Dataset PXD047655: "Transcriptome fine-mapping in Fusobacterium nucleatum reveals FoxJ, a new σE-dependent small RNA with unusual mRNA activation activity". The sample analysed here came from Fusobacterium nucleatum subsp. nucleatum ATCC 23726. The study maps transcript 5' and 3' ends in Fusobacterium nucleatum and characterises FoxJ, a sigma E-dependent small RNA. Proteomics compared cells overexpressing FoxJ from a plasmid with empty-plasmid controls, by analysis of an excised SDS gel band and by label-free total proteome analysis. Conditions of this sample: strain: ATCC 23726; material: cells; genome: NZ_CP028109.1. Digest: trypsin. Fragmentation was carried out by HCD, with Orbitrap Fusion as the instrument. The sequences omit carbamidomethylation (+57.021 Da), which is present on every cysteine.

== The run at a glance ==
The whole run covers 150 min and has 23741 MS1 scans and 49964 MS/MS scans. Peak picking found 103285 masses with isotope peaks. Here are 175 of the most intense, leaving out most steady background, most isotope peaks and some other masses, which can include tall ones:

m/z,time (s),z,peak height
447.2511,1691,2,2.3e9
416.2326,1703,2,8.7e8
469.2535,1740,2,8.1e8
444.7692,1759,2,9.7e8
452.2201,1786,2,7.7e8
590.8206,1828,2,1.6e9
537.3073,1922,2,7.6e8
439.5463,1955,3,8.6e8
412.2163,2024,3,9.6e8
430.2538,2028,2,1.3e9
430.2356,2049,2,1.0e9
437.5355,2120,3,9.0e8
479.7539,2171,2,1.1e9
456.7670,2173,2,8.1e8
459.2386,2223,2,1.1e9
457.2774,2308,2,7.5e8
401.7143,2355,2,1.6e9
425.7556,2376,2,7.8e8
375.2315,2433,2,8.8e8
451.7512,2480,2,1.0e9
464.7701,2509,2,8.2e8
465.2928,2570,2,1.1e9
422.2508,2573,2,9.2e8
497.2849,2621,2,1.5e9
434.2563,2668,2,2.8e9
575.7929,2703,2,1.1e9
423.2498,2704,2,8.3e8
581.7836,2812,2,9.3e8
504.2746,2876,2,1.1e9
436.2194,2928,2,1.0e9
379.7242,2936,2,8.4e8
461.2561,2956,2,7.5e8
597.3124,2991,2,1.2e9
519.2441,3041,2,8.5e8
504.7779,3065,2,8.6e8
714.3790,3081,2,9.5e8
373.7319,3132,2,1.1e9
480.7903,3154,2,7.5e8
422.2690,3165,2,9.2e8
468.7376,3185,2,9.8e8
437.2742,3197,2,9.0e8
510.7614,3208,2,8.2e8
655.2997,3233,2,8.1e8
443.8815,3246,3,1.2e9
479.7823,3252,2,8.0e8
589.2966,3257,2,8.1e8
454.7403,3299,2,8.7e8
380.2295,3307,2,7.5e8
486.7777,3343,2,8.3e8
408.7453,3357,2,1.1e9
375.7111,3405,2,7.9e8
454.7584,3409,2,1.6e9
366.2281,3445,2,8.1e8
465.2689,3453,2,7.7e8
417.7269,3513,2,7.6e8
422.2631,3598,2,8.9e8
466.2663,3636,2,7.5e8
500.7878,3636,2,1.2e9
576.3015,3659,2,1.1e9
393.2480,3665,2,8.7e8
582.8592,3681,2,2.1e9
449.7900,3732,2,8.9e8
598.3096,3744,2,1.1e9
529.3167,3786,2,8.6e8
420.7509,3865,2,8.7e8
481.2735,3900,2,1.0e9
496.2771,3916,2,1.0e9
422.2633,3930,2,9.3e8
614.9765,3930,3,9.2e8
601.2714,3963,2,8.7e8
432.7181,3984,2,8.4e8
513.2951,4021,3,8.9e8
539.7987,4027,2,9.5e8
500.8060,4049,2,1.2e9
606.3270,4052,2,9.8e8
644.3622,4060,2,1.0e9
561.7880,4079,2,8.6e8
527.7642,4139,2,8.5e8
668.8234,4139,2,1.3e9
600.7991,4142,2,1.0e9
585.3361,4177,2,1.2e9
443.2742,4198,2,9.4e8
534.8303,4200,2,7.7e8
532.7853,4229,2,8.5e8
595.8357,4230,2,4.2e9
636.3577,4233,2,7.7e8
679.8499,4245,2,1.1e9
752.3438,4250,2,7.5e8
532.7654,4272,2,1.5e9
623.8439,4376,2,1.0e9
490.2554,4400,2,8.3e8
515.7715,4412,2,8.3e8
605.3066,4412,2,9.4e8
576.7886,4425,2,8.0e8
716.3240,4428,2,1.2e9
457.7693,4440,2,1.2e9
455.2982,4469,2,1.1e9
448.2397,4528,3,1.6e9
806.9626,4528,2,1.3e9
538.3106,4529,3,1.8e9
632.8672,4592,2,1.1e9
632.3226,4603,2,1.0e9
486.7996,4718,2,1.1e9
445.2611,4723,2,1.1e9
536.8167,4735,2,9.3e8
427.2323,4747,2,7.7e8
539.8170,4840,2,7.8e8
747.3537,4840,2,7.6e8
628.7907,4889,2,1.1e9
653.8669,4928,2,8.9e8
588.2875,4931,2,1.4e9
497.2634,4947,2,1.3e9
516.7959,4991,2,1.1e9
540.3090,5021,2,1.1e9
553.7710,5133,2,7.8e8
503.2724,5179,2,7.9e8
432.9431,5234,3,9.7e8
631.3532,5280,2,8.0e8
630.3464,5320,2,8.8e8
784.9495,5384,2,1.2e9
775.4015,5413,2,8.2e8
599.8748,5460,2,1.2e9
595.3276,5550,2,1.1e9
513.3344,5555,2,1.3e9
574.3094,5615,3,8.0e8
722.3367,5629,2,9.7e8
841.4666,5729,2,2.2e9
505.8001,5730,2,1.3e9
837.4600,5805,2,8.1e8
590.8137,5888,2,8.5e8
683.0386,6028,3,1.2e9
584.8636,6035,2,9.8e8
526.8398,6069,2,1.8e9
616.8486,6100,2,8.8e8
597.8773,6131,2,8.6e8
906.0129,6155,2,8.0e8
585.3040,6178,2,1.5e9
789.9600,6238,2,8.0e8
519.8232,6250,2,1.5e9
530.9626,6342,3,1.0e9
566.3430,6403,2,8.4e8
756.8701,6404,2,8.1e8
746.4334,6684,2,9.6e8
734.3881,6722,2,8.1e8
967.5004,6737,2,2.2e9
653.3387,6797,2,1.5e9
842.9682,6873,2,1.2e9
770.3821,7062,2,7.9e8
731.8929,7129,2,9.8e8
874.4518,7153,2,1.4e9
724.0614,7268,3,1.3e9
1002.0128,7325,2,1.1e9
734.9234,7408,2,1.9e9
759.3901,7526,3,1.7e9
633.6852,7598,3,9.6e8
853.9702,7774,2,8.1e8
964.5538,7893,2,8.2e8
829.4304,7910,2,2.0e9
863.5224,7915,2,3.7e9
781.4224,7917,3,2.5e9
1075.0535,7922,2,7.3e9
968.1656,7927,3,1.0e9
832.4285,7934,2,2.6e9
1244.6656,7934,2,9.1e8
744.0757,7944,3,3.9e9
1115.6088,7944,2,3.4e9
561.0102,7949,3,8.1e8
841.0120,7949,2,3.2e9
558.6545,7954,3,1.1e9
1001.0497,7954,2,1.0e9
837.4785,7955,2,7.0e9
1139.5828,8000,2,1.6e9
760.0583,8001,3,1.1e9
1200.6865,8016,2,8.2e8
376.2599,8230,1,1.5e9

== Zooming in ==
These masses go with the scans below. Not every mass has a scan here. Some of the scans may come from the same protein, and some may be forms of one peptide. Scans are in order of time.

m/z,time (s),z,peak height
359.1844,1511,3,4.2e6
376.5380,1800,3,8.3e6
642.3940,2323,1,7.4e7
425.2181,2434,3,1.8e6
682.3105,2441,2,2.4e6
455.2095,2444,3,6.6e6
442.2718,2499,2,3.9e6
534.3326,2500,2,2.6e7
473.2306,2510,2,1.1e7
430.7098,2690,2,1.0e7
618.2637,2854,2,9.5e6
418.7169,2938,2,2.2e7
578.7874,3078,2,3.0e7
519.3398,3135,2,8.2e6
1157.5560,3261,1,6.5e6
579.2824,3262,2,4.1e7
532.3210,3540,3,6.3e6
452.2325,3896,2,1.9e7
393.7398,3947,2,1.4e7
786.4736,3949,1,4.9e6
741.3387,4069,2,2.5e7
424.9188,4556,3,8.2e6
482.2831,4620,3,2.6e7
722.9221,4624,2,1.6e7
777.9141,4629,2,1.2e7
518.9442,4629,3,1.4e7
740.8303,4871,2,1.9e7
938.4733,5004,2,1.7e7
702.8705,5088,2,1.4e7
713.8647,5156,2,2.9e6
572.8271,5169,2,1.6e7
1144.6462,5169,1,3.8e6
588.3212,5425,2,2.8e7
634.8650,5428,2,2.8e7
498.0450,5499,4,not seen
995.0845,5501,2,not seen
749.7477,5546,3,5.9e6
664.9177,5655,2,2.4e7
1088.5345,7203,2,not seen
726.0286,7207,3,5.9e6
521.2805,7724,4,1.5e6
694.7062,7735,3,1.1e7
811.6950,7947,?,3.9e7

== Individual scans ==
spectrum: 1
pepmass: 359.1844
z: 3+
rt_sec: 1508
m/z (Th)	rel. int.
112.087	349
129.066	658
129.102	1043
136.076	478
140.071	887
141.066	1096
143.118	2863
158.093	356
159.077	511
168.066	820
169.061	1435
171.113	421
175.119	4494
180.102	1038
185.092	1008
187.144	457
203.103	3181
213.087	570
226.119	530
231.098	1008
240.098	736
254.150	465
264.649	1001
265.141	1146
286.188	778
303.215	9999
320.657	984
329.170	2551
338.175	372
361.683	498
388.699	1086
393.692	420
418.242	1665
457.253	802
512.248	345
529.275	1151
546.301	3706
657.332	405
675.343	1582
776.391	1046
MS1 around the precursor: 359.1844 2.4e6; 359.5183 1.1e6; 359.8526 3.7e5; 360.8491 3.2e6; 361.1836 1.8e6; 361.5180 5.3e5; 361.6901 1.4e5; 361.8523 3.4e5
Shortlist:
1) EGLTEQDKR, 0.99
Protein: GTPase Der (der, Q8RGV7)
Fragment ions: 112.087 Imm-R-17, 143.118 int GL-28, 158.093 y1-17, 159.077 a2, 169.061 b2-18, 171.113 int GL, 175.119 y1, 203.103 int TE-28, 213.087 int TE-18, 231.098 int TE, 264.649 y4-18(2+), 265.141 y4-17(2+), 286.188 y2-17, 303.215 y2, 329.170 y5-18(2+), 338.175 y5(2+), 388.699 y6(2+), 418.242 y3, 529.275 y4-17, 546.301 y4, 657.332 y5-18, 675.343 y5, 776.391 y6

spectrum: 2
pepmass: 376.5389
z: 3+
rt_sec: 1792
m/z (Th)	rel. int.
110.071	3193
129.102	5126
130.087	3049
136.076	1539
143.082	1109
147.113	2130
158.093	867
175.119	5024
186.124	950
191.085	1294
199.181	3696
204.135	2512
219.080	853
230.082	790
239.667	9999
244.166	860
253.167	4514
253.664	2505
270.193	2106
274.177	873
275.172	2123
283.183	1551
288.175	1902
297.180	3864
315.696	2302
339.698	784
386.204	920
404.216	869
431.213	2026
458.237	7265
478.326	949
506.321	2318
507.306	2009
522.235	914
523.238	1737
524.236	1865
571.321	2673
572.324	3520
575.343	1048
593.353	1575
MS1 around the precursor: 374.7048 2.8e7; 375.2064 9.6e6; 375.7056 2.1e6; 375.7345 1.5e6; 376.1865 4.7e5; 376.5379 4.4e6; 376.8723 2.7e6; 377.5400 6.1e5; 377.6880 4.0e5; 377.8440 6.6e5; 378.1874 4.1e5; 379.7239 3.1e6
Shortlist:
1) IRVHSMEAGK, 0.99
Protein: Adenylosuccinate lyase (purB, D5RBX9)
Fragment ions: 110.071 Imm-H, 129.102 y1-18, 130.087 y1-17, 147.113 y1, 186.124 y2-18, 204.135 y2, 253.167 b2-17, 253.664 b4(2+), 270.193 b2, 275.172 y3, 288.175 b5-18(2+), 297.180 b5(2+), 386.204 y4-18, 404.216 y4, 478.326 a4, 506.321 b4, 575.343 b5-18, 593.353 b5

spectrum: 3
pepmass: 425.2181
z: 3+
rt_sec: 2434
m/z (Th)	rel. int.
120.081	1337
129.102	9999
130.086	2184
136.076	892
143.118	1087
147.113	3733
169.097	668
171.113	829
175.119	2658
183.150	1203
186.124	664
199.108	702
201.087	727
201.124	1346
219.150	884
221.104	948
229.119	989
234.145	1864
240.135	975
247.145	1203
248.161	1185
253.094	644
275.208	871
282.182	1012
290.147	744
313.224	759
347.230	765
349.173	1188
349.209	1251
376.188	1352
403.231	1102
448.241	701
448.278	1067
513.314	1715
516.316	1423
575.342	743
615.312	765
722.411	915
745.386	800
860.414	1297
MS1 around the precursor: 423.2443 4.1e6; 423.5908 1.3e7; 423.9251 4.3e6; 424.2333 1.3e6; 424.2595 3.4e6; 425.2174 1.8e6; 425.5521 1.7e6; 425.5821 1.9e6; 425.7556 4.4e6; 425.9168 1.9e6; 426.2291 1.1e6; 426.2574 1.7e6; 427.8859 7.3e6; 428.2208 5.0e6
Shortlist:
1) VEGKDNDLIDR, 0.99
Protein: Adenylosuccinate lyase (purB, D5RBX9)
Fragment ions: 175.119 y1, 199.108 b4-17(2+), 201.124 a2, 229.119 b2, 290.147 y2, 403.231 y3, 516.316 y4, 745.386 y6, 860.414 y7

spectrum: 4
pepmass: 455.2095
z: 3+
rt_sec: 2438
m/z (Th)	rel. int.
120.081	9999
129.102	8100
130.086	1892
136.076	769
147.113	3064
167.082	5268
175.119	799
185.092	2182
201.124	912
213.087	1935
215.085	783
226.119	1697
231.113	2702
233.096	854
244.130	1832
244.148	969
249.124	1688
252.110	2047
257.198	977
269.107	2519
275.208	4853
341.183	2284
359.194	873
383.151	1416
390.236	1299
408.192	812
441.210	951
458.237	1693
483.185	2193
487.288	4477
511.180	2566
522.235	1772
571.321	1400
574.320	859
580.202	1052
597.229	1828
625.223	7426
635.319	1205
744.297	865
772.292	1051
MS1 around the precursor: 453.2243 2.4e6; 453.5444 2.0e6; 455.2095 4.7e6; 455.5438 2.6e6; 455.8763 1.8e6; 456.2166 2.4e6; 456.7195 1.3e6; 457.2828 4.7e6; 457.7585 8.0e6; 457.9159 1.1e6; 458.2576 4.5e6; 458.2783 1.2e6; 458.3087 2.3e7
Shortlist:
1) EMMHNFSPDKK, 0.99
Protein: Adenylosuccinate lyase (purB, D5RBX9)
Fragment ions: 120.081 Imm-F, 129.102 y1-18, 130.086 y1-17, 147.113 y1, 167.082 int SP-18, 185.092 int SP, 213.087 int PD, 233.096 a2, 244.130 int DK, 244.148 y4(2+), 252.110 int HN, 257.198 y2-18, 269.107 int MH, 275.208 y2, 341.183 int PDK, 383.151 int MHN, 390.236 y3, 487.288 y4, 511.180 b4-18, 574.320 y5, 625.223 b5-18, 772.292 b6-18

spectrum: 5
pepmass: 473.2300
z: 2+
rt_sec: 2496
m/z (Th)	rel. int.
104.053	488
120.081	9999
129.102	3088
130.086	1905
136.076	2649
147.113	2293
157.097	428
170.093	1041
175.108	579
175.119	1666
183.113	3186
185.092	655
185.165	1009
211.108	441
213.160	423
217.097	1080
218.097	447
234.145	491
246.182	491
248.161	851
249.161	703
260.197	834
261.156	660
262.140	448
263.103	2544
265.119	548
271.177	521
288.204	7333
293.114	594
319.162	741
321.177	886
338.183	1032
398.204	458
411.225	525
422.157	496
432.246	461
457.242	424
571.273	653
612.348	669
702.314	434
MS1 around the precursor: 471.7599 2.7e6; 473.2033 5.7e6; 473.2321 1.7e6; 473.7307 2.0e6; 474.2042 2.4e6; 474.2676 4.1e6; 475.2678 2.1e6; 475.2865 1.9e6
Shortlist:
1) IYEEYTK, 0.55
Protein: GTPase Der (der, Q8RGV7), if the peptide is right
Fragment ions: 129.102 y1-18, 130.086 y1-17, 136.076 Imm-Y, 147.113 y1, 248.161 y2, 249.161 a2, 411.225 y3

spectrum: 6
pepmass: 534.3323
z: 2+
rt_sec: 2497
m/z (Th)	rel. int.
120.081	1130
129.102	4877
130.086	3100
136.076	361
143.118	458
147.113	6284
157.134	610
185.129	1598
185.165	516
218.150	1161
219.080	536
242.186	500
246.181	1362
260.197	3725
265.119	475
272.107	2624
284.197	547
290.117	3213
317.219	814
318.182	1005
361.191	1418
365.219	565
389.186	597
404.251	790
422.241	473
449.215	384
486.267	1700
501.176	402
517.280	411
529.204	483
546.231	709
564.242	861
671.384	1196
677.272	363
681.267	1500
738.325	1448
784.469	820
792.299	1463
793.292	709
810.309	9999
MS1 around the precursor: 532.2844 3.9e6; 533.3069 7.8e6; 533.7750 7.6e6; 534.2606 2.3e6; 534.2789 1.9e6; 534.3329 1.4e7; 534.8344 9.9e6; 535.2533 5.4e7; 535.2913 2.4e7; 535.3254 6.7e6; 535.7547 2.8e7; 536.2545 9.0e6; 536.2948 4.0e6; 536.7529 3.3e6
Shortlist:
1) LAVIGKPNAGK, 0.98
Protein: GTPase Der (der, Q8RGV7)
Fragment ions: 129.102 y1-18, 130.086 y1-17, 147.113 y1, 157.134 a2, 185.129 b2, 284.197 b3, 486.267 y5, 671.384 y7, 784.469 y8

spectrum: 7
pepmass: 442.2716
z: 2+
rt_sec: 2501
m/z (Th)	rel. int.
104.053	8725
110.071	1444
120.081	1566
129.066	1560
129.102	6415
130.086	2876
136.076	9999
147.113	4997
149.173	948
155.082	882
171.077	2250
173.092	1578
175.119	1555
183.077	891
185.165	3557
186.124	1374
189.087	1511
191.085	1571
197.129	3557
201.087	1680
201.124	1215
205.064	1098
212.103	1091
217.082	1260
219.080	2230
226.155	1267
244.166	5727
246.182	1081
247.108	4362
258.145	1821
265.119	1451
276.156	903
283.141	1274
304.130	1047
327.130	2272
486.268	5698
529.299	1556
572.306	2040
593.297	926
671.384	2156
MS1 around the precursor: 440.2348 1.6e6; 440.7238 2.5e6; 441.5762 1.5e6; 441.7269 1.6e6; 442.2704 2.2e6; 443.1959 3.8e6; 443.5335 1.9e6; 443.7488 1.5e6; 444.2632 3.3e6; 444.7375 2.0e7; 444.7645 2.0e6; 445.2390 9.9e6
Compared with scan 6, this peptide measures about 184.12 Da lighter. The two peak together, so the shorter may have broken off the longer in the ion source. Recurring here: that scan's y1, y5 and y7.
Shortlist:
1) VIGKPNAGK, 0.70
Protein: GTPase Der (der, Q8RGV7), if the peptide is right
Fragment ions: 129.102 y1-18, 130.086 y1-17, 147.113 y1, 185.165 a2, 186.124 y2-18, 258.145 y3-17, 283.141 int PNA, 486.268 y5, 671.384 y7

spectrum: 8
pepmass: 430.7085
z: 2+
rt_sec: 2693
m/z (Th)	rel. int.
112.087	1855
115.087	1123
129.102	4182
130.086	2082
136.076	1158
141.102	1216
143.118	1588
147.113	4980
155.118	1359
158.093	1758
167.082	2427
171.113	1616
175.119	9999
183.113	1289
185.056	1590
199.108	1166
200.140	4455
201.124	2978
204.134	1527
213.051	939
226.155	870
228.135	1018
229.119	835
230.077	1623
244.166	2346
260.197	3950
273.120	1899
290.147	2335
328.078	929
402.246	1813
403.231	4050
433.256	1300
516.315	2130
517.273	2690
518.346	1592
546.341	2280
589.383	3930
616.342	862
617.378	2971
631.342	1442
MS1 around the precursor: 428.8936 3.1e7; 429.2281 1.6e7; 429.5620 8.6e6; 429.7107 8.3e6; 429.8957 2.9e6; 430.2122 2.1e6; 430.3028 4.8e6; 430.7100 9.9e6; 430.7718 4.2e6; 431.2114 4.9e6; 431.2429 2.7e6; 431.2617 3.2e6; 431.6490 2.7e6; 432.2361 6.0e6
Against scan 3, this peptide measures about 413.23 Da lighter. Shared peaks include that scan's y1, y2, y3 and y4.
Shortlist:
1) DNDLIDR, 0.99
Protein: Adenylosuccinate lyase (purB, D5RBX9)
Fragment ions: 112.087 Imm-R-17, 158.093 y1-17, 175.119 y1, 213.051 b2-17, 230.077 b2, 273.120 y2-17, 290.147 y2, 328.078 b3-17, 403.231 y3, 516.315 y4, 631.342 y5

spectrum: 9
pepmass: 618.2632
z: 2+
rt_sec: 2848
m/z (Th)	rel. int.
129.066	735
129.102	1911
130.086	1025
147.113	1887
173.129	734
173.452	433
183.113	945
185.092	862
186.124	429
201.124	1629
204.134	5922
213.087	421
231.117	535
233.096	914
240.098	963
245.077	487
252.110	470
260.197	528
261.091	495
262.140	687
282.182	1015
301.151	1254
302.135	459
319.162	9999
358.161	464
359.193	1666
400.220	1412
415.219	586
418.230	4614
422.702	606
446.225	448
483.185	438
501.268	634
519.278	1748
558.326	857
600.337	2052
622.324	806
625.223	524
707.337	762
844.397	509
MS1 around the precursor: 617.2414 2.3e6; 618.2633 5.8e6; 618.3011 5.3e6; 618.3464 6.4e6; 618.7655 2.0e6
Compared with scan 4, the neutral mass is about 128.09 Da lighter. Shared peaks include that scan's y1. Moved by the same mass: scan 4's y3 to 262.140 (y2 here), y4 to 359.193 (y3 here), y5 to 446.225 (y4 here).
Shortlist:
1) EMMHNFSPDK, 0.99
Protein: Adenylosuccinate lyase (purB, D5RBX9)
Fragment ions: 129.102 y1-18, 130.086 y1-17, 147.113 y1, 233.096 a2, 261.091 b2, 262.140 y2, 359.193 y3, 422.702 y7(2+), 446.225 y4, 625.223 b5-18, 707.337 y6, 844.397 y7

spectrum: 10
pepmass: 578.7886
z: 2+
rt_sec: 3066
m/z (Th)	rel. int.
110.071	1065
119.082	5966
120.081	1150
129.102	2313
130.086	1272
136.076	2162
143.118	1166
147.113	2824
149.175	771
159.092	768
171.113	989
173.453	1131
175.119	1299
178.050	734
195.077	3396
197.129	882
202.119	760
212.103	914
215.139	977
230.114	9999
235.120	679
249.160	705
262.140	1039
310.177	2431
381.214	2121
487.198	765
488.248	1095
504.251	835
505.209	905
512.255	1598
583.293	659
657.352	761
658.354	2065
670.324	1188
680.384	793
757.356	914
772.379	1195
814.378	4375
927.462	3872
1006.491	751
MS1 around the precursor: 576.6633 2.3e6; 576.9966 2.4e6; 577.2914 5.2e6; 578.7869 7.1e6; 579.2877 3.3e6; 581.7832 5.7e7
Shortlist:
1) TQIGSSAMAYK, 0.99
Protein: Adenylosuccinate lyase (purB, D5RBX9)
Fragment ions: 129.102 y1-18, 130.086 y1-17, 136.076 Imm-Y, 143.118 int IG-28, 147.113 y1, 171.113 int IG, 202.119 a2, 212.103 b2-18, 230.114 b2, 310.177 y2, 381.214 y3, 512.255 y4, 583.293 y5, 670.324 y6, 757.356 y7, 814.378 y8, 927.462 y9

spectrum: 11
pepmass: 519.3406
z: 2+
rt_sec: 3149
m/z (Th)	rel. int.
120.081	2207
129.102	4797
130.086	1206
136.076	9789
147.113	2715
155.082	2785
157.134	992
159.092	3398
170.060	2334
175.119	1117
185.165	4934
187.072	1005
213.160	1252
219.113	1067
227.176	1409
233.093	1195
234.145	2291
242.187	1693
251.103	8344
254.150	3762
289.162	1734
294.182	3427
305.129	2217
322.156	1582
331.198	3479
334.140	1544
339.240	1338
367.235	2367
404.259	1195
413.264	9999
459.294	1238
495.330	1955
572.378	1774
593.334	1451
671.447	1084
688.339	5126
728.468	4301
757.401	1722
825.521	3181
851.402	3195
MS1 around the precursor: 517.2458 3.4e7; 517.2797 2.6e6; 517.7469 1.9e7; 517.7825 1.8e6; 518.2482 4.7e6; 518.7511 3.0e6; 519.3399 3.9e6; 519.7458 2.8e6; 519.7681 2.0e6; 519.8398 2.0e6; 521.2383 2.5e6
Shortlist:
1) LVPGVLKPSK, 0.99
Protein: PTS system, N-acetylglucosamine-specific IIBC component (nagE, D5REM5)
Fragment ions: 129.102 y1-18, 130.086 y1-17, 147.113 y1, 185.165 a2, 213.160 b2, 234.145 y2, 254.150 int VPG, 331.198 y3, 339.240 a4, 367.235 b4, 404.259 y8-18(2+), 413.264 y8(2+), 459.294 y4, 495.330 int PGVLK, 572.378 y5, 671.447 y6, 728.468 y7, 825.521 y8

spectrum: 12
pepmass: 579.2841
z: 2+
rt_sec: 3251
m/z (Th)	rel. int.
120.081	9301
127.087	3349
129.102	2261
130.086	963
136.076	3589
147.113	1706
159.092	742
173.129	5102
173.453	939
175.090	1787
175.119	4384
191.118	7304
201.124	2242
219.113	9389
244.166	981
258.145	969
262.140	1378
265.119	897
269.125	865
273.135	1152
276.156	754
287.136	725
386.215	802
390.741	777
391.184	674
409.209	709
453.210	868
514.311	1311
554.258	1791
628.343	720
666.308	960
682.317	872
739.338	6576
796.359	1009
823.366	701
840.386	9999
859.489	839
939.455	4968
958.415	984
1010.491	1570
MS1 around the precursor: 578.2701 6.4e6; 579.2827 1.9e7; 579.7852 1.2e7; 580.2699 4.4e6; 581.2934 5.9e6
Shortlist:
1) FAVTGQTYDR, 0.99
Protein: Adenylosuccinate lyase (purB, D5RBX9)
Fragment ions: 120.081 Imm-F, 136.076 Imm-Y, 173.129 int VT-28, 175.119 y1, 191.118 a2, 201.124 int VT, 219.113 b2, 258.145 int VTG, 265.119 int TY, 269.125 int TGQ-18, 287.136 int TGQ, 453.210 y3, 554.258 y4, 682.317 y5, 739.338 y6, 823.366 y7-17, 840.386 y7, 939.455 y8, 1010.491 y9

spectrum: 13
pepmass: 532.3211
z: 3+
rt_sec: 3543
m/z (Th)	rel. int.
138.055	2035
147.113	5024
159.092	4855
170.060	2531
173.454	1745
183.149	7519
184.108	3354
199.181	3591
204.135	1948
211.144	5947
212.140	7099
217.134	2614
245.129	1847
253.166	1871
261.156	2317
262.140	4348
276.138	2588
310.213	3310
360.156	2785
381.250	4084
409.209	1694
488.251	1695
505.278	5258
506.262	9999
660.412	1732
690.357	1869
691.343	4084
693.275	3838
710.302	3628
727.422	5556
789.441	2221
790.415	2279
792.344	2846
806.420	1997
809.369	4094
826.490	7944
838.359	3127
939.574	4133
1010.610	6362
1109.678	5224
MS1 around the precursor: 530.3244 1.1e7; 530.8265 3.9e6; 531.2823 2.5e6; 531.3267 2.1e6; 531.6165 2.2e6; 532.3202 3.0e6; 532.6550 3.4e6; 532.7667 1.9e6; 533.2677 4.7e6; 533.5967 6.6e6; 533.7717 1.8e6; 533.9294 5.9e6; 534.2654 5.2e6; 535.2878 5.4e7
Shortlist:
1) M[Oxidation]KPIVAIVGRPNVGK, 0.99
Protein: a variant or close relative of GTPase Der (der, Q8RGV7)
Fragment ions: 147.113 y1, 204.135 y2, 212.140 b2-64, 276.138 b2, 310.213 int PIV, 381.250 int PIVA, 660.412 y13(2+), 727.422 y7, 826.490 y8, 939.574 y9, 1010.610 y10, 1109.678 y11

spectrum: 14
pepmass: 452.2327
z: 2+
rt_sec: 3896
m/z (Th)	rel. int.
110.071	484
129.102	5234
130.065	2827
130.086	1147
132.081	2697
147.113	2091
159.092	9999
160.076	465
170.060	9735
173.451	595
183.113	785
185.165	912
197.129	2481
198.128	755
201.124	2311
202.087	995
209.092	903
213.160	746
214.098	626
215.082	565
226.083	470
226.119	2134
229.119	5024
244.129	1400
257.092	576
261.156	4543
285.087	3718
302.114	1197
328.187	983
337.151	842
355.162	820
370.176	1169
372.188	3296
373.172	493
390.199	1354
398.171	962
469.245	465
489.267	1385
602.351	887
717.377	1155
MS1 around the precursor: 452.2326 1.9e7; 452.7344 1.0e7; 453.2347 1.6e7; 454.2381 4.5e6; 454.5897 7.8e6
Shortlist:
1) WDLVENK, 0.99
Protein: GTPase Der (der, Q8RGV7)
Fragment ions: 129.102 y1-18, 130.086 y1-17, 147.113 y1, 159.092 Imm-W, 244.129 y2-17, 261.156 y2, 302.114 b2, 328.187 int DLV, 372.188 y3-18, 373.172 y3-17, 390.199 y3, 489.267 y4, 602.351 y5, 717.377 y6

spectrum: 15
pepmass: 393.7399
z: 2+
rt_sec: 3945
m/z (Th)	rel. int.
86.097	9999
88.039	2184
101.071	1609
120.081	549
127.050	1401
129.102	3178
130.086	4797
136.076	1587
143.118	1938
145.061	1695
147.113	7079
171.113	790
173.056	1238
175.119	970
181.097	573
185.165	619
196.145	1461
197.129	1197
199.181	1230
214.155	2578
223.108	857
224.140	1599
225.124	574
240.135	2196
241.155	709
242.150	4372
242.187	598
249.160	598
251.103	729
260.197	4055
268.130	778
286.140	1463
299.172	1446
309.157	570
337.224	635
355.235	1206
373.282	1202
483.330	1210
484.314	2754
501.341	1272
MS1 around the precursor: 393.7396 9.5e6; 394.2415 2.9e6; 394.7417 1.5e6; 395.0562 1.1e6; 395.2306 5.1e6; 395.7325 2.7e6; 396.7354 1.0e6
Shortlist:
1) DGLQIIK, 0.99
Protein: Adenylosuccinate lyase (purB, D5RBX9)
Fragment ions: 86.097 Imm-L/I, 88.039 a1, 101.071 Imm-Q, 129.102 y1-18, 130.086 y1-17, 143.118 int GL-28, 145.061 a2, 147.113 y1, 171.113 int GL, 173.056 b2, 214.155 int LQ-28, 242.150 int LQ, 242.187 y2-18, 260.197 y2, 268.130 b3-18, 286.140 b3, 299.172 int GLQ, 355.235 int LQI, 373.282 y3, 483.330 y4-18, 484.314 y4-17, 501.341 y4

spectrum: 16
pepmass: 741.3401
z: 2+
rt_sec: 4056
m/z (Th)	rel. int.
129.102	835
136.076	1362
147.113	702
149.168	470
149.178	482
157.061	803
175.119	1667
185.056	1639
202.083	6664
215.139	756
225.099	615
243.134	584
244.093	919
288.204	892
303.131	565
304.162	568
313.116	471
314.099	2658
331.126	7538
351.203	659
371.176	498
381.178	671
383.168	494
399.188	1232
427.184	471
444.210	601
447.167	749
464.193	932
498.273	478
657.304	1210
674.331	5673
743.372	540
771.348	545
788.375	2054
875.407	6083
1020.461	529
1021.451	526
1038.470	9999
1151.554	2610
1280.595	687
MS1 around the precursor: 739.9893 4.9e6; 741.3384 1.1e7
Shortlist:
1) SNEIYSNPLCER, 0.99
Protein: Adenylosuccinate lyase (purB, D5RBX9)
Fragment ions: 136.076 Imm-Y, 175.119 y1, 185.056 b2-17, 202.083 b2, 215.139 int EI-28, 243.134 int EI, 244.093 int NE, 303.131 a3, 304.162 y2, 313.116 b3-18, 314.099 b3-17, 331.126 b3, 371.176 int PLC, 427.184 b4-17, 444.210 b4, 447.167 y3-17, 464.193 y3, 657.304 y5-17, 674.331 y5, 771.348 y6-17, 788.375 y6, 875.407 y7, 1020.461 y8-18, 1021.451 y8-17, 1038.470 y8, 1151.554 y9, 1280.595 y10

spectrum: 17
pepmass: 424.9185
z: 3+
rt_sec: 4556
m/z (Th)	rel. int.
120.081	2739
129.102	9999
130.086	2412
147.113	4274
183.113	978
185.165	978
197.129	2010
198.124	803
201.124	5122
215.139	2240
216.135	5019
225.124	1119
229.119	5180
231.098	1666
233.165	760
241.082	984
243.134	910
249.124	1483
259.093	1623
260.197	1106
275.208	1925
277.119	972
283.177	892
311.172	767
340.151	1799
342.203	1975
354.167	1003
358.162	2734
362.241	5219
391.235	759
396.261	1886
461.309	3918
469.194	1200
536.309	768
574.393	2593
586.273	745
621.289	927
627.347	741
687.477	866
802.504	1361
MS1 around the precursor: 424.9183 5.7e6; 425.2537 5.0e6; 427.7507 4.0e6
Shortlist:
1) VEELDILVSKK, 0.99
Protein: Adenylosuccinate lyase (purB, D5RBX9)
Fragment ions: 129.102 y1-18, 130.086 y1-17, 147.113 y1, 198.124 int SK-18, 201.124 a2, 215.139 int EL-28, 216.135 int SK, 225.124 int EL-18, 229.119 b2, 231.098 int EE-28, 241.082 int EE-18, 243.134 int EL, 259.093 int EE, 275.208 y2, 340.151 b3-18, 342.203 int LDI, 358.162 b3, 362.241 y3, 461.309 y4, 574.393 y5, 586.273 b5, 687.477 y6, 802.504 y7

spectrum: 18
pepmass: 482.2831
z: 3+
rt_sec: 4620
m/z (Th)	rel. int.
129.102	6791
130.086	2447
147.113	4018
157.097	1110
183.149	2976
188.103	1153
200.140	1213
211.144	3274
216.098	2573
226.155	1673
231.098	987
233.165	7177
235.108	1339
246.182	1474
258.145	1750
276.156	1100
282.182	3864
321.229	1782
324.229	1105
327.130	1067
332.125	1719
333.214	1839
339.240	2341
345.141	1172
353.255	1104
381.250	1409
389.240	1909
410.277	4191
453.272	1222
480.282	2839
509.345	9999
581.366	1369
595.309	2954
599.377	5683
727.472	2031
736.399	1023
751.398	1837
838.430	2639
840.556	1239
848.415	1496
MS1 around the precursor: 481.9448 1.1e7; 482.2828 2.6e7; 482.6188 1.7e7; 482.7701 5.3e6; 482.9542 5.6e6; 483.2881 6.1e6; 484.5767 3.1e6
Shortlist:
1) FINTEIKPILEK, 0.90
Protein: Adenylosuccinate lyase (purB, D5RBX9)
Fragment ions: 129.102 y1-18, 130.086 y1-17, 147.113 y1, 233.165 a2, 258.145 y2-18, 276.156 y2, 324.229 int PIL, 327.130 int NTE-18, 345.141 int NTE, 389.240 y3, 453.272 int PILE, 581.366 y5-18, 599.377 y5, 727.472 y6, 840.556 y7
Likely interfering peptide: KPIAVPSGVDFSVK, 3+, precursor 481.95. Ions: 226.155 b2, 246.182 y2, 333.214 y3, 339.240 b3, 410.277 b4, 480.282 y4, 509.345 b5, 595.309 y5, 751.398 y7, 838.430 y8

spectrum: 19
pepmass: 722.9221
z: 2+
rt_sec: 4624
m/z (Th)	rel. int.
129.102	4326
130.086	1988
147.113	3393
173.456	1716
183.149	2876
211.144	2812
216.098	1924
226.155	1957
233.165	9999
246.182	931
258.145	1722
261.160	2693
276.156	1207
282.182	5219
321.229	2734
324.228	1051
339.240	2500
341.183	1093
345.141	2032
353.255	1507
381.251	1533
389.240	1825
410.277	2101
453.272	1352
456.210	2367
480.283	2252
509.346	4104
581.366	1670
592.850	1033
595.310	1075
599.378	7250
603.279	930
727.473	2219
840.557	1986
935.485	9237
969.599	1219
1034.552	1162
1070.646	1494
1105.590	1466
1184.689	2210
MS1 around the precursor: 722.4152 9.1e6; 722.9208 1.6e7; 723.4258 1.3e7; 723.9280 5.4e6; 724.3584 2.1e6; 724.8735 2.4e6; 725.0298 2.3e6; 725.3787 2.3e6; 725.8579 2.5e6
Same neutral mass as scan 18, at another charge and at about the same time. Recurring here: that scan's y1, y2, y3, y5, y6 and y7.
Shortlist:
1) FINTEIKPILEK, 0.99
Protein: Adenylosuccinate lyase (purB, D5RBX9)
Fragment ions: 129.102 y1-18, 130.086 y1-17, 147.113 y1, 183.149 int PI-28, 211.144 int PI, 216.098 int NT, 226.155 int KP, 233.165 a2, 258.145 y2-18, 261.160 b2, 276.156 y2, 324.228 int PIL, 339.240 int IKP, 345.141 int NTE, 389.240 y3, 453.272 int PILE, 581.366 y5-18, 592.850 y10(2+), 599.378 y5, 727.473 y6, 840.557 y7, 969.599 y8, 1070.646 y9, 1184.689 y10

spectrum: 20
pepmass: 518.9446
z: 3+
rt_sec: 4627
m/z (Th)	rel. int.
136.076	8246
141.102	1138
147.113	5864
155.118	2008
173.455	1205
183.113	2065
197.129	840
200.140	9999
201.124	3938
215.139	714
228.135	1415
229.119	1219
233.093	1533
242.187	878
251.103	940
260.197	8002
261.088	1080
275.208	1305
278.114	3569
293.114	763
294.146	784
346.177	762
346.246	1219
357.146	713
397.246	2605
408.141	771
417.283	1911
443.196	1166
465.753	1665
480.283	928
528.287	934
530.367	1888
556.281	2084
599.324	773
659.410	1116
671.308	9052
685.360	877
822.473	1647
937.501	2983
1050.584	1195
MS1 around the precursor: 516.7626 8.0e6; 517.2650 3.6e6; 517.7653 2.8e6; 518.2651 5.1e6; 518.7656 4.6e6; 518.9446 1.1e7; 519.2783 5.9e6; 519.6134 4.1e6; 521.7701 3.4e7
Shortlist:
1) NIYNIDYELAAKK, 0.99
Protein: Adenylosuccinate lyase (purB, D5RBX9)
Fragment ions: 136.076 Imm-Y, 147.113 y1, 200.140 a2, 201.124 int ID-28, 228.135 b2, 229.119 int ID, 275.208 y2, 278.114 int YN, 293.114 int YE, 346.246 y3, 408.141 int DYE, 417.283 y4, 530.367 y5, 659.410 y6, 822.473 y7, 937.501 y8, 1050.584 y9

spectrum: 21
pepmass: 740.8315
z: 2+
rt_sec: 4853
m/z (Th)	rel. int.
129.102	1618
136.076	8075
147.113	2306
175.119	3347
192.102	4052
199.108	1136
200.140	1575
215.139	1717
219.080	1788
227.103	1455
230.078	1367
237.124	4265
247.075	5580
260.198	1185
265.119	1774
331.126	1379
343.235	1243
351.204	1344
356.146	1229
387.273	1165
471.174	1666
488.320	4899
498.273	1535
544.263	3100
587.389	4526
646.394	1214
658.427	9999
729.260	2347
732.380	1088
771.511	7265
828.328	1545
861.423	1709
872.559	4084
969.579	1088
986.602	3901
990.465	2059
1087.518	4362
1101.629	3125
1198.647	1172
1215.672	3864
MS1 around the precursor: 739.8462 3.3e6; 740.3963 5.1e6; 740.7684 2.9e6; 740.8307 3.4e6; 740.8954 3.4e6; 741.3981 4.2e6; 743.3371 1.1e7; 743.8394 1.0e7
Shortlist:
1) MDFPEEDEEVLK, 0.99
Protein: GTPase Der (der, Q8RGV7)
Fragment ions: 129.102 y1-18, 147.113 y1, 219.080 a2, 247.075 b2, 260.198 y2, 356.146 int PEE, 471.174 int PEED, 544.263 y9(2+), 729.260 int PEEDEE, 732.380 y6, 861.423 y7, 990.465 y8, 1087.518 y9

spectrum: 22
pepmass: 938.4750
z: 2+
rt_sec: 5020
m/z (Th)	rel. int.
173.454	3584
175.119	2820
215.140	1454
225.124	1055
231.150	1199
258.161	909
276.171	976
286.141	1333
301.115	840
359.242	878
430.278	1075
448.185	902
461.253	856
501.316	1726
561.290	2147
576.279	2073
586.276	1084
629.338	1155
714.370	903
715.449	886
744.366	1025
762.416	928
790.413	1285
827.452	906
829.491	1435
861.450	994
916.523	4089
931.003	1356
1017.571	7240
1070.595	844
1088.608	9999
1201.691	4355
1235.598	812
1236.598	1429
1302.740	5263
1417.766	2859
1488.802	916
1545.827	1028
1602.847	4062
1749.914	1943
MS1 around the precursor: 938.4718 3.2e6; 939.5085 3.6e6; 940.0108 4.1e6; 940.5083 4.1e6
Shortlist:
1) ELGLDISQEQIDEMKK, 0.60
Protein: Adenylosuccinate lyase (purB, D5RBX9), if the peptide is right
Fragment ions: 215.140 a2, 225.124 b2-18, 1235.598 y10

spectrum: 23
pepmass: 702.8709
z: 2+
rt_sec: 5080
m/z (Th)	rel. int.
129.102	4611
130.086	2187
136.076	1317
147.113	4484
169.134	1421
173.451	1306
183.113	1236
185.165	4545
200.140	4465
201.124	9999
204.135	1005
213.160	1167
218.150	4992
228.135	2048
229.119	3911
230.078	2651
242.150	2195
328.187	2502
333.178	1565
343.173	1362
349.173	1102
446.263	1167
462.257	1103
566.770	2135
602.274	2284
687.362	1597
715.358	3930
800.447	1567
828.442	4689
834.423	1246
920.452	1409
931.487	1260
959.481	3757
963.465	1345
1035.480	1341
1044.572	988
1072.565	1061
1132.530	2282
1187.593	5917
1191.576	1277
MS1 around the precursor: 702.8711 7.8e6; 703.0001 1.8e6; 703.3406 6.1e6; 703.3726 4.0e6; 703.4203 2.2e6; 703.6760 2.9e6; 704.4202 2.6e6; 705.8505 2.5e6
Shortlist:
1) RADVCILMLDAK, 0.99
Protein: GTPase Der (der, Q8RGV7)
Fragment ions: 129.102 y1-18, 130.086 y1-17, 147.113 y1, 200.140 y2-18, 201.124 y2-17, 218.150 y2, 229.119 int LD, 333.178 y3, 343.173 b3, 349.173 b6-18(2+), 446.263 y4, 602.274 b5, 687.362 a6, 715.358 b6, 800.447 a7, 828.442 b7, 931.487 a8, 959.481 b8, 1044.572 a9, 1072.565 b9, 1187.593 b10
Likely interfering peptide: VIDIESGDILDSK, 2+, precursor 702.37. Ions: 213.160 b2, 328.187 b3, 462.257 y4, 834.423 y8, 963.465 y9, 1191.576 y11

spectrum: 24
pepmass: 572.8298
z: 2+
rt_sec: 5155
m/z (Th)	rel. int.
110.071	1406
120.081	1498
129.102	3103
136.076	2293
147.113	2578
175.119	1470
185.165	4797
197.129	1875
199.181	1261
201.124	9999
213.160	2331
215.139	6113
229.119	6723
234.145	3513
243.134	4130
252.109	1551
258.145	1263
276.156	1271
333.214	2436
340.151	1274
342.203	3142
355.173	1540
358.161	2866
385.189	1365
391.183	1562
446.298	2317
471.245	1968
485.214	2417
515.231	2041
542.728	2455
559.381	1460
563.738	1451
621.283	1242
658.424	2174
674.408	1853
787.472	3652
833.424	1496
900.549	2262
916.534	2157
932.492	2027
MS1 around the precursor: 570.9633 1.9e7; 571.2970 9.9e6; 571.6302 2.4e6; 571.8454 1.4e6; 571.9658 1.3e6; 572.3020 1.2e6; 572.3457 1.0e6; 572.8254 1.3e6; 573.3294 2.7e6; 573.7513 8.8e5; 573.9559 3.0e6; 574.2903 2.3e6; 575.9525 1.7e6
Compared with scan 17, the neutral mass is about 128.09 Da lighter. The peaks in common include scan 17's b2, b3 and y1. Shifted by that mass: scan 17's y3 to 234.145 (y2 here), y4 to 333.214 (y3 here), y5 to 446.298 (y4 here), y6 to 559.381 (y5 here), y7 to 674.408 (y6 here).
Shortlist:
1) VEELDILVSK, 0.99
Protein: Adenylosuccinate lyase (purB, D5RBX9)
Fragment ions: 129.102 y1-18, 147.113 y1, 201.124 a2, 229.119 b2, 234.145 y2, 333.214 y3, 340.151 b3-18, 342.203 int LDI, 358.161 b3, 446.298 y4, 471.245 b4, 559.381 y5, 674.408 y6, 916.534 y8

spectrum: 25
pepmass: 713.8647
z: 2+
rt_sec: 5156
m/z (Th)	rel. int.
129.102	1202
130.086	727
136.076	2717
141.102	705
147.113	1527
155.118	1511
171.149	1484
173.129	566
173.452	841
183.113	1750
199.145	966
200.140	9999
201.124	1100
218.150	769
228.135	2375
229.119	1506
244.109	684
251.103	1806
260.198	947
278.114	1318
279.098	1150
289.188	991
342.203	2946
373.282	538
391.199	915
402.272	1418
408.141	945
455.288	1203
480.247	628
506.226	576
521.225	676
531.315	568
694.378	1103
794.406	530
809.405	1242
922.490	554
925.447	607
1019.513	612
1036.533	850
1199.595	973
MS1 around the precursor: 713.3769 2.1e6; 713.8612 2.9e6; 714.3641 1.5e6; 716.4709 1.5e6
Compared with scan 20, this peptide measures about 128.10 Da lighter. Recurring here: that scan's b2 and y1. Moved by the same mass: that scan's y3 to 218.150 (y2 here), y4 to 289.188 (y3 here), y5 to 402.272 (y4 here), y6 to 531.315 (y5 here), y7 to 694.378 (y6 here).
Shortlist:
1) NIYNIDYELAAK, 0.99
Protein: Adenylosuccinate lyase (purB, D5RBX9)
Fragment ions: 129.102 y1-18, 130.086 y1-17, 136.076 Imm-Y, 147.113 y1, 200.140 a2, 201.124 y2-17, 218.150 y2, 228.135 b2, 229.119 int ID, 251.103 int DY-28, 278.114 int YN, 279.098 int DY, 289.188 y3, 391.199 b3, 402.272 y4, 408.141 int DYE, 506.226 int YNID, 521.225 int IDYE, 531.315 y5, 694.378 y6, 809.405 y7, 922.490 y8, 1019.513 y9-17, 1036.533 y9, 1199.595 y10

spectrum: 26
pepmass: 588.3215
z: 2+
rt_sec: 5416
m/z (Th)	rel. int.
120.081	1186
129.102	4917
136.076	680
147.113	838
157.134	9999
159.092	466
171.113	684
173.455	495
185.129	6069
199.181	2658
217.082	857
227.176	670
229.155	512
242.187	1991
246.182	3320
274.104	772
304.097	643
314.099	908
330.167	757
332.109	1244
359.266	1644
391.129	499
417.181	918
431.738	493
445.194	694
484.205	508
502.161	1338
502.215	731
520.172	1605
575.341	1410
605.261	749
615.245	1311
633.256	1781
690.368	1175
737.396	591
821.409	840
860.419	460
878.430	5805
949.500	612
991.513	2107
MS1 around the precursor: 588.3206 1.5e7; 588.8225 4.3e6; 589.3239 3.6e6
Shortlist:
1) ALIGMDSELKV, 0.99
Protein: Adenylosuccinate lyase (purB, D5RBX9)
Fragment ions: 157.134 a2, 171.113 int IG, 185.129 b2, 199.181 int LI-28, 217.082 int SE, 227.176 int LI, 229.155 y2-17, 242.187 int LK, 246.182 y2, 304.097 int GMD, 314.099 int DSE-18, 330.167 int SEL, 332.109 int DSE, 359.266 y3, 391.129 int GMDS, 417.181 int IGMD, 445.194 int DSEL, 575.341 y5, 690.368 y6, 821.409 y7, 860.419 y8-18, 878.430 y8, 991.513 y9

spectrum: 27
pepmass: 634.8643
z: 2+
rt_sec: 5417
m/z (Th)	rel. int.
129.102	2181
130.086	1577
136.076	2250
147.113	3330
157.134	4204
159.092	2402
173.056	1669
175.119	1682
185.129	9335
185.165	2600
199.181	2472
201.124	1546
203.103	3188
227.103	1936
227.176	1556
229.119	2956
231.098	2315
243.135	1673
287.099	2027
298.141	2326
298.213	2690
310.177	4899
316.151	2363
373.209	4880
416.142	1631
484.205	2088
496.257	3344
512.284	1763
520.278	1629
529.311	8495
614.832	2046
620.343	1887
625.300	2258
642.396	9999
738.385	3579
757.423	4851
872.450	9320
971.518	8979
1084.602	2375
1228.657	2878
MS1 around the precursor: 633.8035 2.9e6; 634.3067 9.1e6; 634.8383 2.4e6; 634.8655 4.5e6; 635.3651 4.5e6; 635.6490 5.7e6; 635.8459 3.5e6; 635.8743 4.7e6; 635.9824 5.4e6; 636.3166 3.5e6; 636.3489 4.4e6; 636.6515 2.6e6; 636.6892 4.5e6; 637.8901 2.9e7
Shortlist:
1) IAIVDDLPGVTR, 0.99
Protein: GTPase Der (der, Q8RGV7)
Fragment ions: 157.134 a2, 175.119 y1, 185.129 b2, 201.124 int VT, 229.119 int DL, 298.213 b3, 512.284 y5-17, 529.311 y5, 642.396 y6, 757.423 y7, 872.450 y8, 971.518 y9, 1084.602 y10
Likely interfering peptide: DGNEIIEWYK, 2+, precursor 633.80. Ions: 147.113 y1, 173.056 b2, 287.099 b3, 310.177 y2, 416.142 b4, 496.257 y3, 625.300 y4, 738.385 y5

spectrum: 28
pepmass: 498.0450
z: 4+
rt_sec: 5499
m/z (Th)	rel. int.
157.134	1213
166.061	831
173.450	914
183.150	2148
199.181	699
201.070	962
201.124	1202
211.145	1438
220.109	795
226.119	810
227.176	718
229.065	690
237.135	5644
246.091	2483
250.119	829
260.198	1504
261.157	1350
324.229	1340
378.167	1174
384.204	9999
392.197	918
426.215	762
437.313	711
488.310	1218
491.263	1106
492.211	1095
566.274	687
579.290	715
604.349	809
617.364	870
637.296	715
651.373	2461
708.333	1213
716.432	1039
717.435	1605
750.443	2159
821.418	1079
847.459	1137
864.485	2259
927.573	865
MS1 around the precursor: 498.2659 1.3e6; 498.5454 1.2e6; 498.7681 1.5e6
Shortlist:
1) IAGIAHEELKPIIIVMNK, 0.90
Protein: a variant or close relative of GTPase Der (der, Q8RGV7)
Fragment ions: 157.134 a2, 261.157 y2, 392.197 y3, 491.263 y4, 604.349 y5, 717.435 y6, 821.418 b8, 927.573 y8
Likely interfering peptide: MNVYDIIK, 2+, precursor 498.27. Ions: 246.091 b2, 260.198 y2, 488.310 y4, 651.373 y5, 750.443 y6, 864.485 y7

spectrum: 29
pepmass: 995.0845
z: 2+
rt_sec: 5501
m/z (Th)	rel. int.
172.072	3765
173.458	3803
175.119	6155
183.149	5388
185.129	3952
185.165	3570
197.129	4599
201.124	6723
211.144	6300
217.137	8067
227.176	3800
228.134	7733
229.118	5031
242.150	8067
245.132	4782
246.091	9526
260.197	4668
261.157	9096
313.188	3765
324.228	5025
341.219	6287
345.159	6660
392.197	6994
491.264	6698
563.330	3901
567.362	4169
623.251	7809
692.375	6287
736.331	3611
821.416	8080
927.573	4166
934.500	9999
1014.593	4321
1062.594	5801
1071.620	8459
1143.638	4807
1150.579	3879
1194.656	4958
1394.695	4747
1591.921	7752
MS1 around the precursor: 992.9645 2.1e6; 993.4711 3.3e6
The same neutral mass as scan 28, at another charge and at about the same time. Shared peaks include scan 28's b8, y2, y3, y4 and y8.
Shortlist:
1) IAGIAHEELKPIIIVMNK, 0.99
Protein: a variant or close relative of GTPase Der (der, Q8RGV7)
Fragment ions: 185.129 b2, 242.150 b3, 261.157 y2, 313.188 int AGIA, 324.228 int PII, 345.159 int VMN, 392.197 y3, 491.264 y4, 563.330 b6, 692.375 b7, 821.416 b8, 927.573 y8, 934.500 b9, 1062.594 b10

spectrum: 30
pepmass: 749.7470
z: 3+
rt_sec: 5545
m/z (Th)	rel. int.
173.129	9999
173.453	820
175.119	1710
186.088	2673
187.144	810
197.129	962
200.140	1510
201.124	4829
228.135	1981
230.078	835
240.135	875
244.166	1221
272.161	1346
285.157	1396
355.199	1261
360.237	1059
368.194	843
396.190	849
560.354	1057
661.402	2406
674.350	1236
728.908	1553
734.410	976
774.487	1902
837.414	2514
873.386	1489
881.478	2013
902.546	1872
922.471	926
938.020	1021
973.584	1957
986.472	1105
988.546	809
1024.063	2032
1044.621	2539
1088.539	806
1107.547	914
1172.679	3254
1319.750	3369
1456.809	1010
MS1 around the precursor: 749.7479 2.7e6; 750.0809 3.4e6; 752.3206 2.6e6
Shortlist:
1) SIATLGFTHFQAAQLTTVGKR, 0.99
Protein: Adenylosuccinate lyase (purB, D5RBX9)
Fragment ions: 173.129 a2, 175.119 y1, 201.124 b2, 244.166 a3, 272.161 b3, 355.199 b4-18, 360.237 y3, 560.354 y5, 661.402 y6, 728.908 y13(2+), 774.487 y7, 881.478 y16(2+), 902.546 y8, 938.020 y17(2+), 973.584 y9, 988.546 y18(2+), 1024.063 y19(2+), 1044.621 y10, 1172.679 y11, 1319.750 y12, 1456.809 y13

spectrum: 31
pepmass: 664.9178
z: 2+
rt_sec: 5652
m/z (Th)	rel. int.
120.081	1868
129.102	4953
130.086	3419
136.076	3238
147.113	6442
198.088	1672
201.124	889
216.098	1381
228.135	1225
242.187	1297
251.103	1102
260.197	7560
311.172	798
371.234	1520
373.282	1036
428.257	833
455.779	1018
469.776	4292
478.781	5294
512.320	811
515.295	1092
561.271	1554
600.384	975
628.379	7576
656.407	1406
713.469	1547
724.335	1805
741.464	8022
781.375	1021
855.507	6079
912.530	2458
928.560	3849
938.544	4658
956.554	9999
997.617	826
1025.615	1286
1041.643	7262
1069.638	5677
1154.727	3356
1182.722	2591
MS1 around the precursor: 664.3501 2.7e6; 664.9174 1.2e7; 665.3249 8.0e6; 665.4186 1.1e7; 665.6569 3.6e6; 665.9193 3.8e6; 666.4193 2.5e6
Shortlist:
1) RISTGLLNTILK, 0.99
Protein: GTPase Der (der, Q8RGV7)
Fragment ions: 129.102 y1-18, 130.086 y1-17, 147.113 y1, 198.088 int NT-18, 201.124 int IS, 216.098 int NT, 228.135 int LN, 242.187 y2-18, 260.197 y2, 371.234 b7(2+), 373.282 y3, 428.257 b8(2+), 469.776 b9-18(2+), 478.781 b9(2+), 515.295 b5, 600.384 a6, 628.379 b6, 656.407 prec-17(2+), 713.469 a7, 741.464 b7, 855.507 b8, 928.560 a9, 938.544 b9-18, 956.554 b9, 1041.643 a10, 1069.638 b10, 1154.727 y11-18, 1182.722 b11

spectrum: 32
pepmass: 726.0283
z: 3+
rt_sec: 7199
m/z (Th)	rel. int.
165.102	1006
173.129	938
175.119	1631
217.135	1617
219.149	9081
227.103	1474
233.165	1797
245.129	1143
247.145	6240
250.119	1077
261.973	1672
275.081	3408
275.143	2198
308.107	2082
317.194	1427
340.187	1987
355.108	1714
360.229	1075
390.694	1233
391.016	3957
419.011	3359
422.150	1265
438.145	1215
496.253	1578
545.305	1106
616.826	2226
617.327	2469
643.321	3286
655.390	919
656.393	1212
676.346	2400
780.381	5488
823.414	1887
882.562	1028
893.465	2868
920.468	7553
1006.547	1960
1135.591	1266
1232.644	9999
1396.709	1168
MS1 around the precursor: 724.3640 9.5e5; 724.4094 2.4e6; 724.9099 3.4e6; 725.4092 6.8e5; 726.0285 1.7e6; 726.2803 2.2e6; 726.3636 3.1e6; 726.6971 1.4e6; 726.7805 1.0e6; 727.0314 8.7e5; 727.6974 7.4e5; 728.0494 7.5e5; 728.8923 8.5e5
Shortlist:
1) FVLFCNYPELIHFSYAR, 0.99
Protein: GTPase Der (der, Q8RGV7)
Fragment ions: 175.119 y1, 219.149 a2, 227.103 int PE, 247.145 b2, 275.081 int CN, 308.107 int FC, 340.187 int PEL, 360.229 b3, 390.694 y6(2+), 422.150 int FCN, 438.145 int CNY, 496.253 y4, 616.826 y10(2+), 617.327 y10(2+)+i, 643.321 y5, 780.381 y6, 893.465 y7, 1006.547 y8, 1135.591 y9, 1232.644 y10, 1396.709 b11

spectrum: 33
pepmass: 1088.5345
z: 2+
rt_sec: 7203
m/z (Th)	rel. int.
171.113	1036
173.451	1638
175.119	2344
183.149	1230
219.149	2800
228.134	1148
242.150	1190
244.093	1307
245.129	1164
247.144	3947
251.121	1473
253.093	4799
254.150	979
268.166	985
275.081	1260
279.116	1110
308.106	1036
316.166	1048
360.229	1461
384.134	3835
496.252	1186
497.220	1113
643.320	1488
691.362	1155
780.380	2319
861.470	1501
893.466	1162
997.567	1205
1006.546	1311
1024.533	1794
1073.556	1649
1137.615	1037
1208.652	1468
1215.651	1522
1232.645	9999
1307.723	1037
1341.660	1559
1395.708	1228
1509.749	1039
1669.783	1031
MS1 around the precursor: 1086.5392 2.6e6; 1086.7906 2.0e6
The same neutral mass as scan 32, in a different charge state and at about the same time. The peaks in common include scan 32's b3, y1, y4, y5, y6, y7, y8 and y10.
Shortlist:
1) FVLFCNYPELIHFSYAR, 0.99
Protein: GTPase Der (der, Q8RGV7)
Fragment ions: 175.119 y1, 219.149 a2, 247.144 b2, 275.081 int CN, 308.106 int FC, 360.229 b3, 496.252 y4, 643.320 y5, 780.380 y6, 893.466 y7, 1006.546 y8, 1232.645 y10, 1395.708 y11, 1509.749 y12, 1669.783 y13

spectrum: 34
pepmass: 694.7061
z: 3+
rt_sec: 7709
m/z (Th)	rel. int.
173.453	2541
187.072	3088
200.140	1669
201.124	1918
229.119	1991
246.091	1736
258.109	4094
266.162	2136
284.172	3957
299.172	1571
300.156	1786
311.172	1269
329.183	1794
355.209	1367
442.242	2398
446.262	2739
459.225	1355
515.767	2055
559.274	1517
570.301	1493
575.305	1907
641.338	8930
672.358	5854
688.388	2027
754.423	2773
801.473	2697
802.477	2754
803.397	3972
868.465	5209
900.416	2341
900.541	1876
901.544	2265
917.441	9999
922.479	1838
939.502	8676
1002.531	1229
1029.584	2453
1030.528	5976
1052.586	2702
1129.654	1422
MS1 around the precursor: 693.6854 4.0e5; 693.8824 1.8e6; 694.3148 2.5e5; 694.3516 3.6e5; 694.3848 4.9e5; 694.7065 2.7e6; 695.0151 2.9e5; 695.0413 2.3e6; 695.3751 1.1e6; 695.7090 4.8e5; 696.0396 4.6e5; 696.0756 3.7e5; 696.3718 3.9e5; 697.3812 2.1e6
Shortlist:
1) KVDSEIMNLLANIAQSAHK, 0.99
Protein: Adenylosuccinate lyase (purB, D5RBX9)
Fragment ions: 246.091 int MN, 266.162 y2-18, 284.172 y2, 299.172 int LAN, 355.209 y3, 442.242 y4, 459.225 b8(2+), 515.767 b9(2+), 559.274 b5, 570.301 y5, 641.338 y6, 672.358 b6, 754.423 y7, 803.397 b7, 868.465 y8, 900.416 b8-17, 917.441 b8, 922.479 y9-17, 939.502 y9, 1002.531 a9, 1030.528 b9, 1052.586 y10

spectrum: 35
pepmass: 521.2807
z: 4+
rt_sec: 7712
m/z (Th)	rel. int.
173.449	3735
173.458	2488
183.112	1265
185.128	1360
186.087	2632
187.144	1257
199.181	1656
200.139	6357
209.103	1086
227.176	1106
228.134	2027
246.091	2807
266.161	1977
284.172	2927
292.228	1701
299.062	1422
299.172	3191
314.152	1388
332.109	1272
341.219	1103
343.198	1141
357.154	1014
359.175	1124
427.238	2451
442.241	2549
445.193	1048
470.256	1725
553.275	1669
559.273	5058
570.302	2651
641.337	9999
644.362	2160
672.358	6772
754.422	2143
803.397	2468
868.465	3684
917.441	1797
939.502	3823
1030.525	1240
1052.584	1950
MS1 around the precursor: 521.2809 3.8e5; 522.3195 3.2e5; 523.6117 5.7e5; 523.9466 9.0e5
Same neutral mass as scan 34, in a different charge state and at about the same time. Recurring here: scan 34's y2, y4, y5, y6, y7, y8, y9 and y10.
Shortlist:
1) KVDSEIMNLLANIAQSAHK, 0.99
Protein: Adenylosuccinate lyase (purB, D5RBX9)
Fragment ions: 185.128 int LA, 186.087 int AN, 199.181 int LL-28, 200.139 int NL-28, 209.103 int AH, 227.176 int LL, 228.134 int NL, 246.091 int MN, 266.161 y2-18, 284.172 y2, 299.172 int LAN, 332.109 int DSE, 341.219 int NLL, 343.198 b3, 359.175 int IMN, 427.238 y12(3+), 442.241 y4, 445.193 int DSEI, 470.256 y9(2+), 553.275 y5-17, 559.273 b5, 570.302 y5, 641.337 y6, 644.362 a6, 672.358 b6, 754.422 y7, 803.397 b7, 868.465 y8, 917.441 b8, 939.502 y9, 1030.525 b9, 1052.584 y10

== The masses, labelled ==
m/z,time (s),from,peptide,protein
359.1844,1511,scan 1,EGLTEQDKR,der
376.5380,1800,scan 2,IRVHSMEAGK,purB
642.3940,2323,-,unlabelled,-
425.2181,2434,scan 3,VEGKDNDLIDR,purB
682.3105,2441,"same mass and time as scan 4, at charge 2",EMMHNFSPDKK,purB
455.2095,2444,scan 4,EMMHNFSPDKK,purB
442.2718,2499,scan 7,VIGKPNAGK (uncertain),"der, if the peptide is right"
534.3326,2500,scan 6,LAVIGKPNAGK,der
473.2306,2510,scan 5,IYEEYTK (uncertain),"der, if the peptide is right"
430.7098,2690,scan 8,DNDLIDR,purB
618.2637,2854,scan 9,EMMHNFSPDK,purB
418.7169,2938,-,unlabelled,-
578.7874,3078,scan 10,TQIGSSAMAYK,purB
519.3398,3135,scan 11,LVPGVLKPSK,nagE
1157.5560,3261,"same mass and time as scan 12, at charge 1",FAVTGQTYDR,purB
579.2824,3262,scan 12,FAVTGQTYDR,purB
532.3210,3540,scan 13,M[Oxidation]KPIVAIVGRPNVGK,a variant or close relative of der
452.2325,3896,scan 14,WDLVENK,der
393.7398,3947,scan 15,DGLQIIK,purB
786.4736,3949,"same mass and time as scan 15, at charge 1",DGLQIIK,purB
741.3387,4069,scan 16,SNEIYSNPLCER,purB
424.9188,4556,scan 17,VEELDILVSKK,purB
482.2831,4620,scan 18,FINTEIKPILEK,purB
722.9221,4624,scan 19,FINTEIKPILEK,purB
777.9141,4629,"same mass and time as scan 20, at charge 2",NIYNIDYELAAKK,purB
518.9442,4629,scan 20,NIYNIDYELAAKK,purB
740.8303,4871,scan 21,MDFPEEDEEVLK,der
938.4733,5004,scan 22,ELGLDISQEQIDEMKK (uncertain),"purB, if the peptide is right"
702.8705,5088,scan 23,RADVCILMLDAK,der
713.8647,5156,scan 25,NIYNIDYELAAK,purB
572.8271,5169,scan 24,VEELDILVSK,purB
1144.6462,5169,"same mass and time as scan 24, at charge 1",VEELDILVSK,purB
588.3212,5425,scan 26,ALIGMDSELKV,purB
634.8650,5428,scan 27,IAIVDDLPGVTR,der
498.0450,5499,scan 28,IAGIAHEELKPIIIVMNK,a variant or close relative of der
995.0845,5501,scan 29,IAGIAHEELKPIIIVMNK,a variant or close relative of der
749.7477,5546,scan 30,SIATLGFTHFQAAQLTTVGKR,purB
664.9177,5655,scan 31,RISTGLLNTILK,der
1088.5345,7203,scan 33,FVLFCNYPELIHFSYAR,der
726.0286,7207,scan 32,FVLFCNYPELIHFSYAR,der
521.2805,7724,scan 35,KVDSEIMNLLANIAQSAHK,purB
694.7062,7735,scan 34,KVDSEIMNLLANIAQSAHK,purB
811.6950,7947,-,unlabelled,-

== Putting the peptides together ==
- Scans 1, 6, 13, 14, 21, 23, 27, 28, 29, 31, 32 and 33: 10 peptides of GTPase Der (der, Q8RGV7) or of its close relatives. Scans 5 and 7 may belong here too.
- Scans 2, 3, 4, 8, 9, 10, 12, 15, 16, 17, 18, 19, 20, 24, 25, 26, 30, 34 and 35: 17 peptides of Adenylosuccinate lyase (purB, D5RBX9). These scans cover residues 2-13, 18-28, 61-73, 119-125, 144-164, 212-222, 229-257, 278-288, 396-405, 409-419, 453-464 and 467-477 of its 477 residues. Scan 22 may belong here too.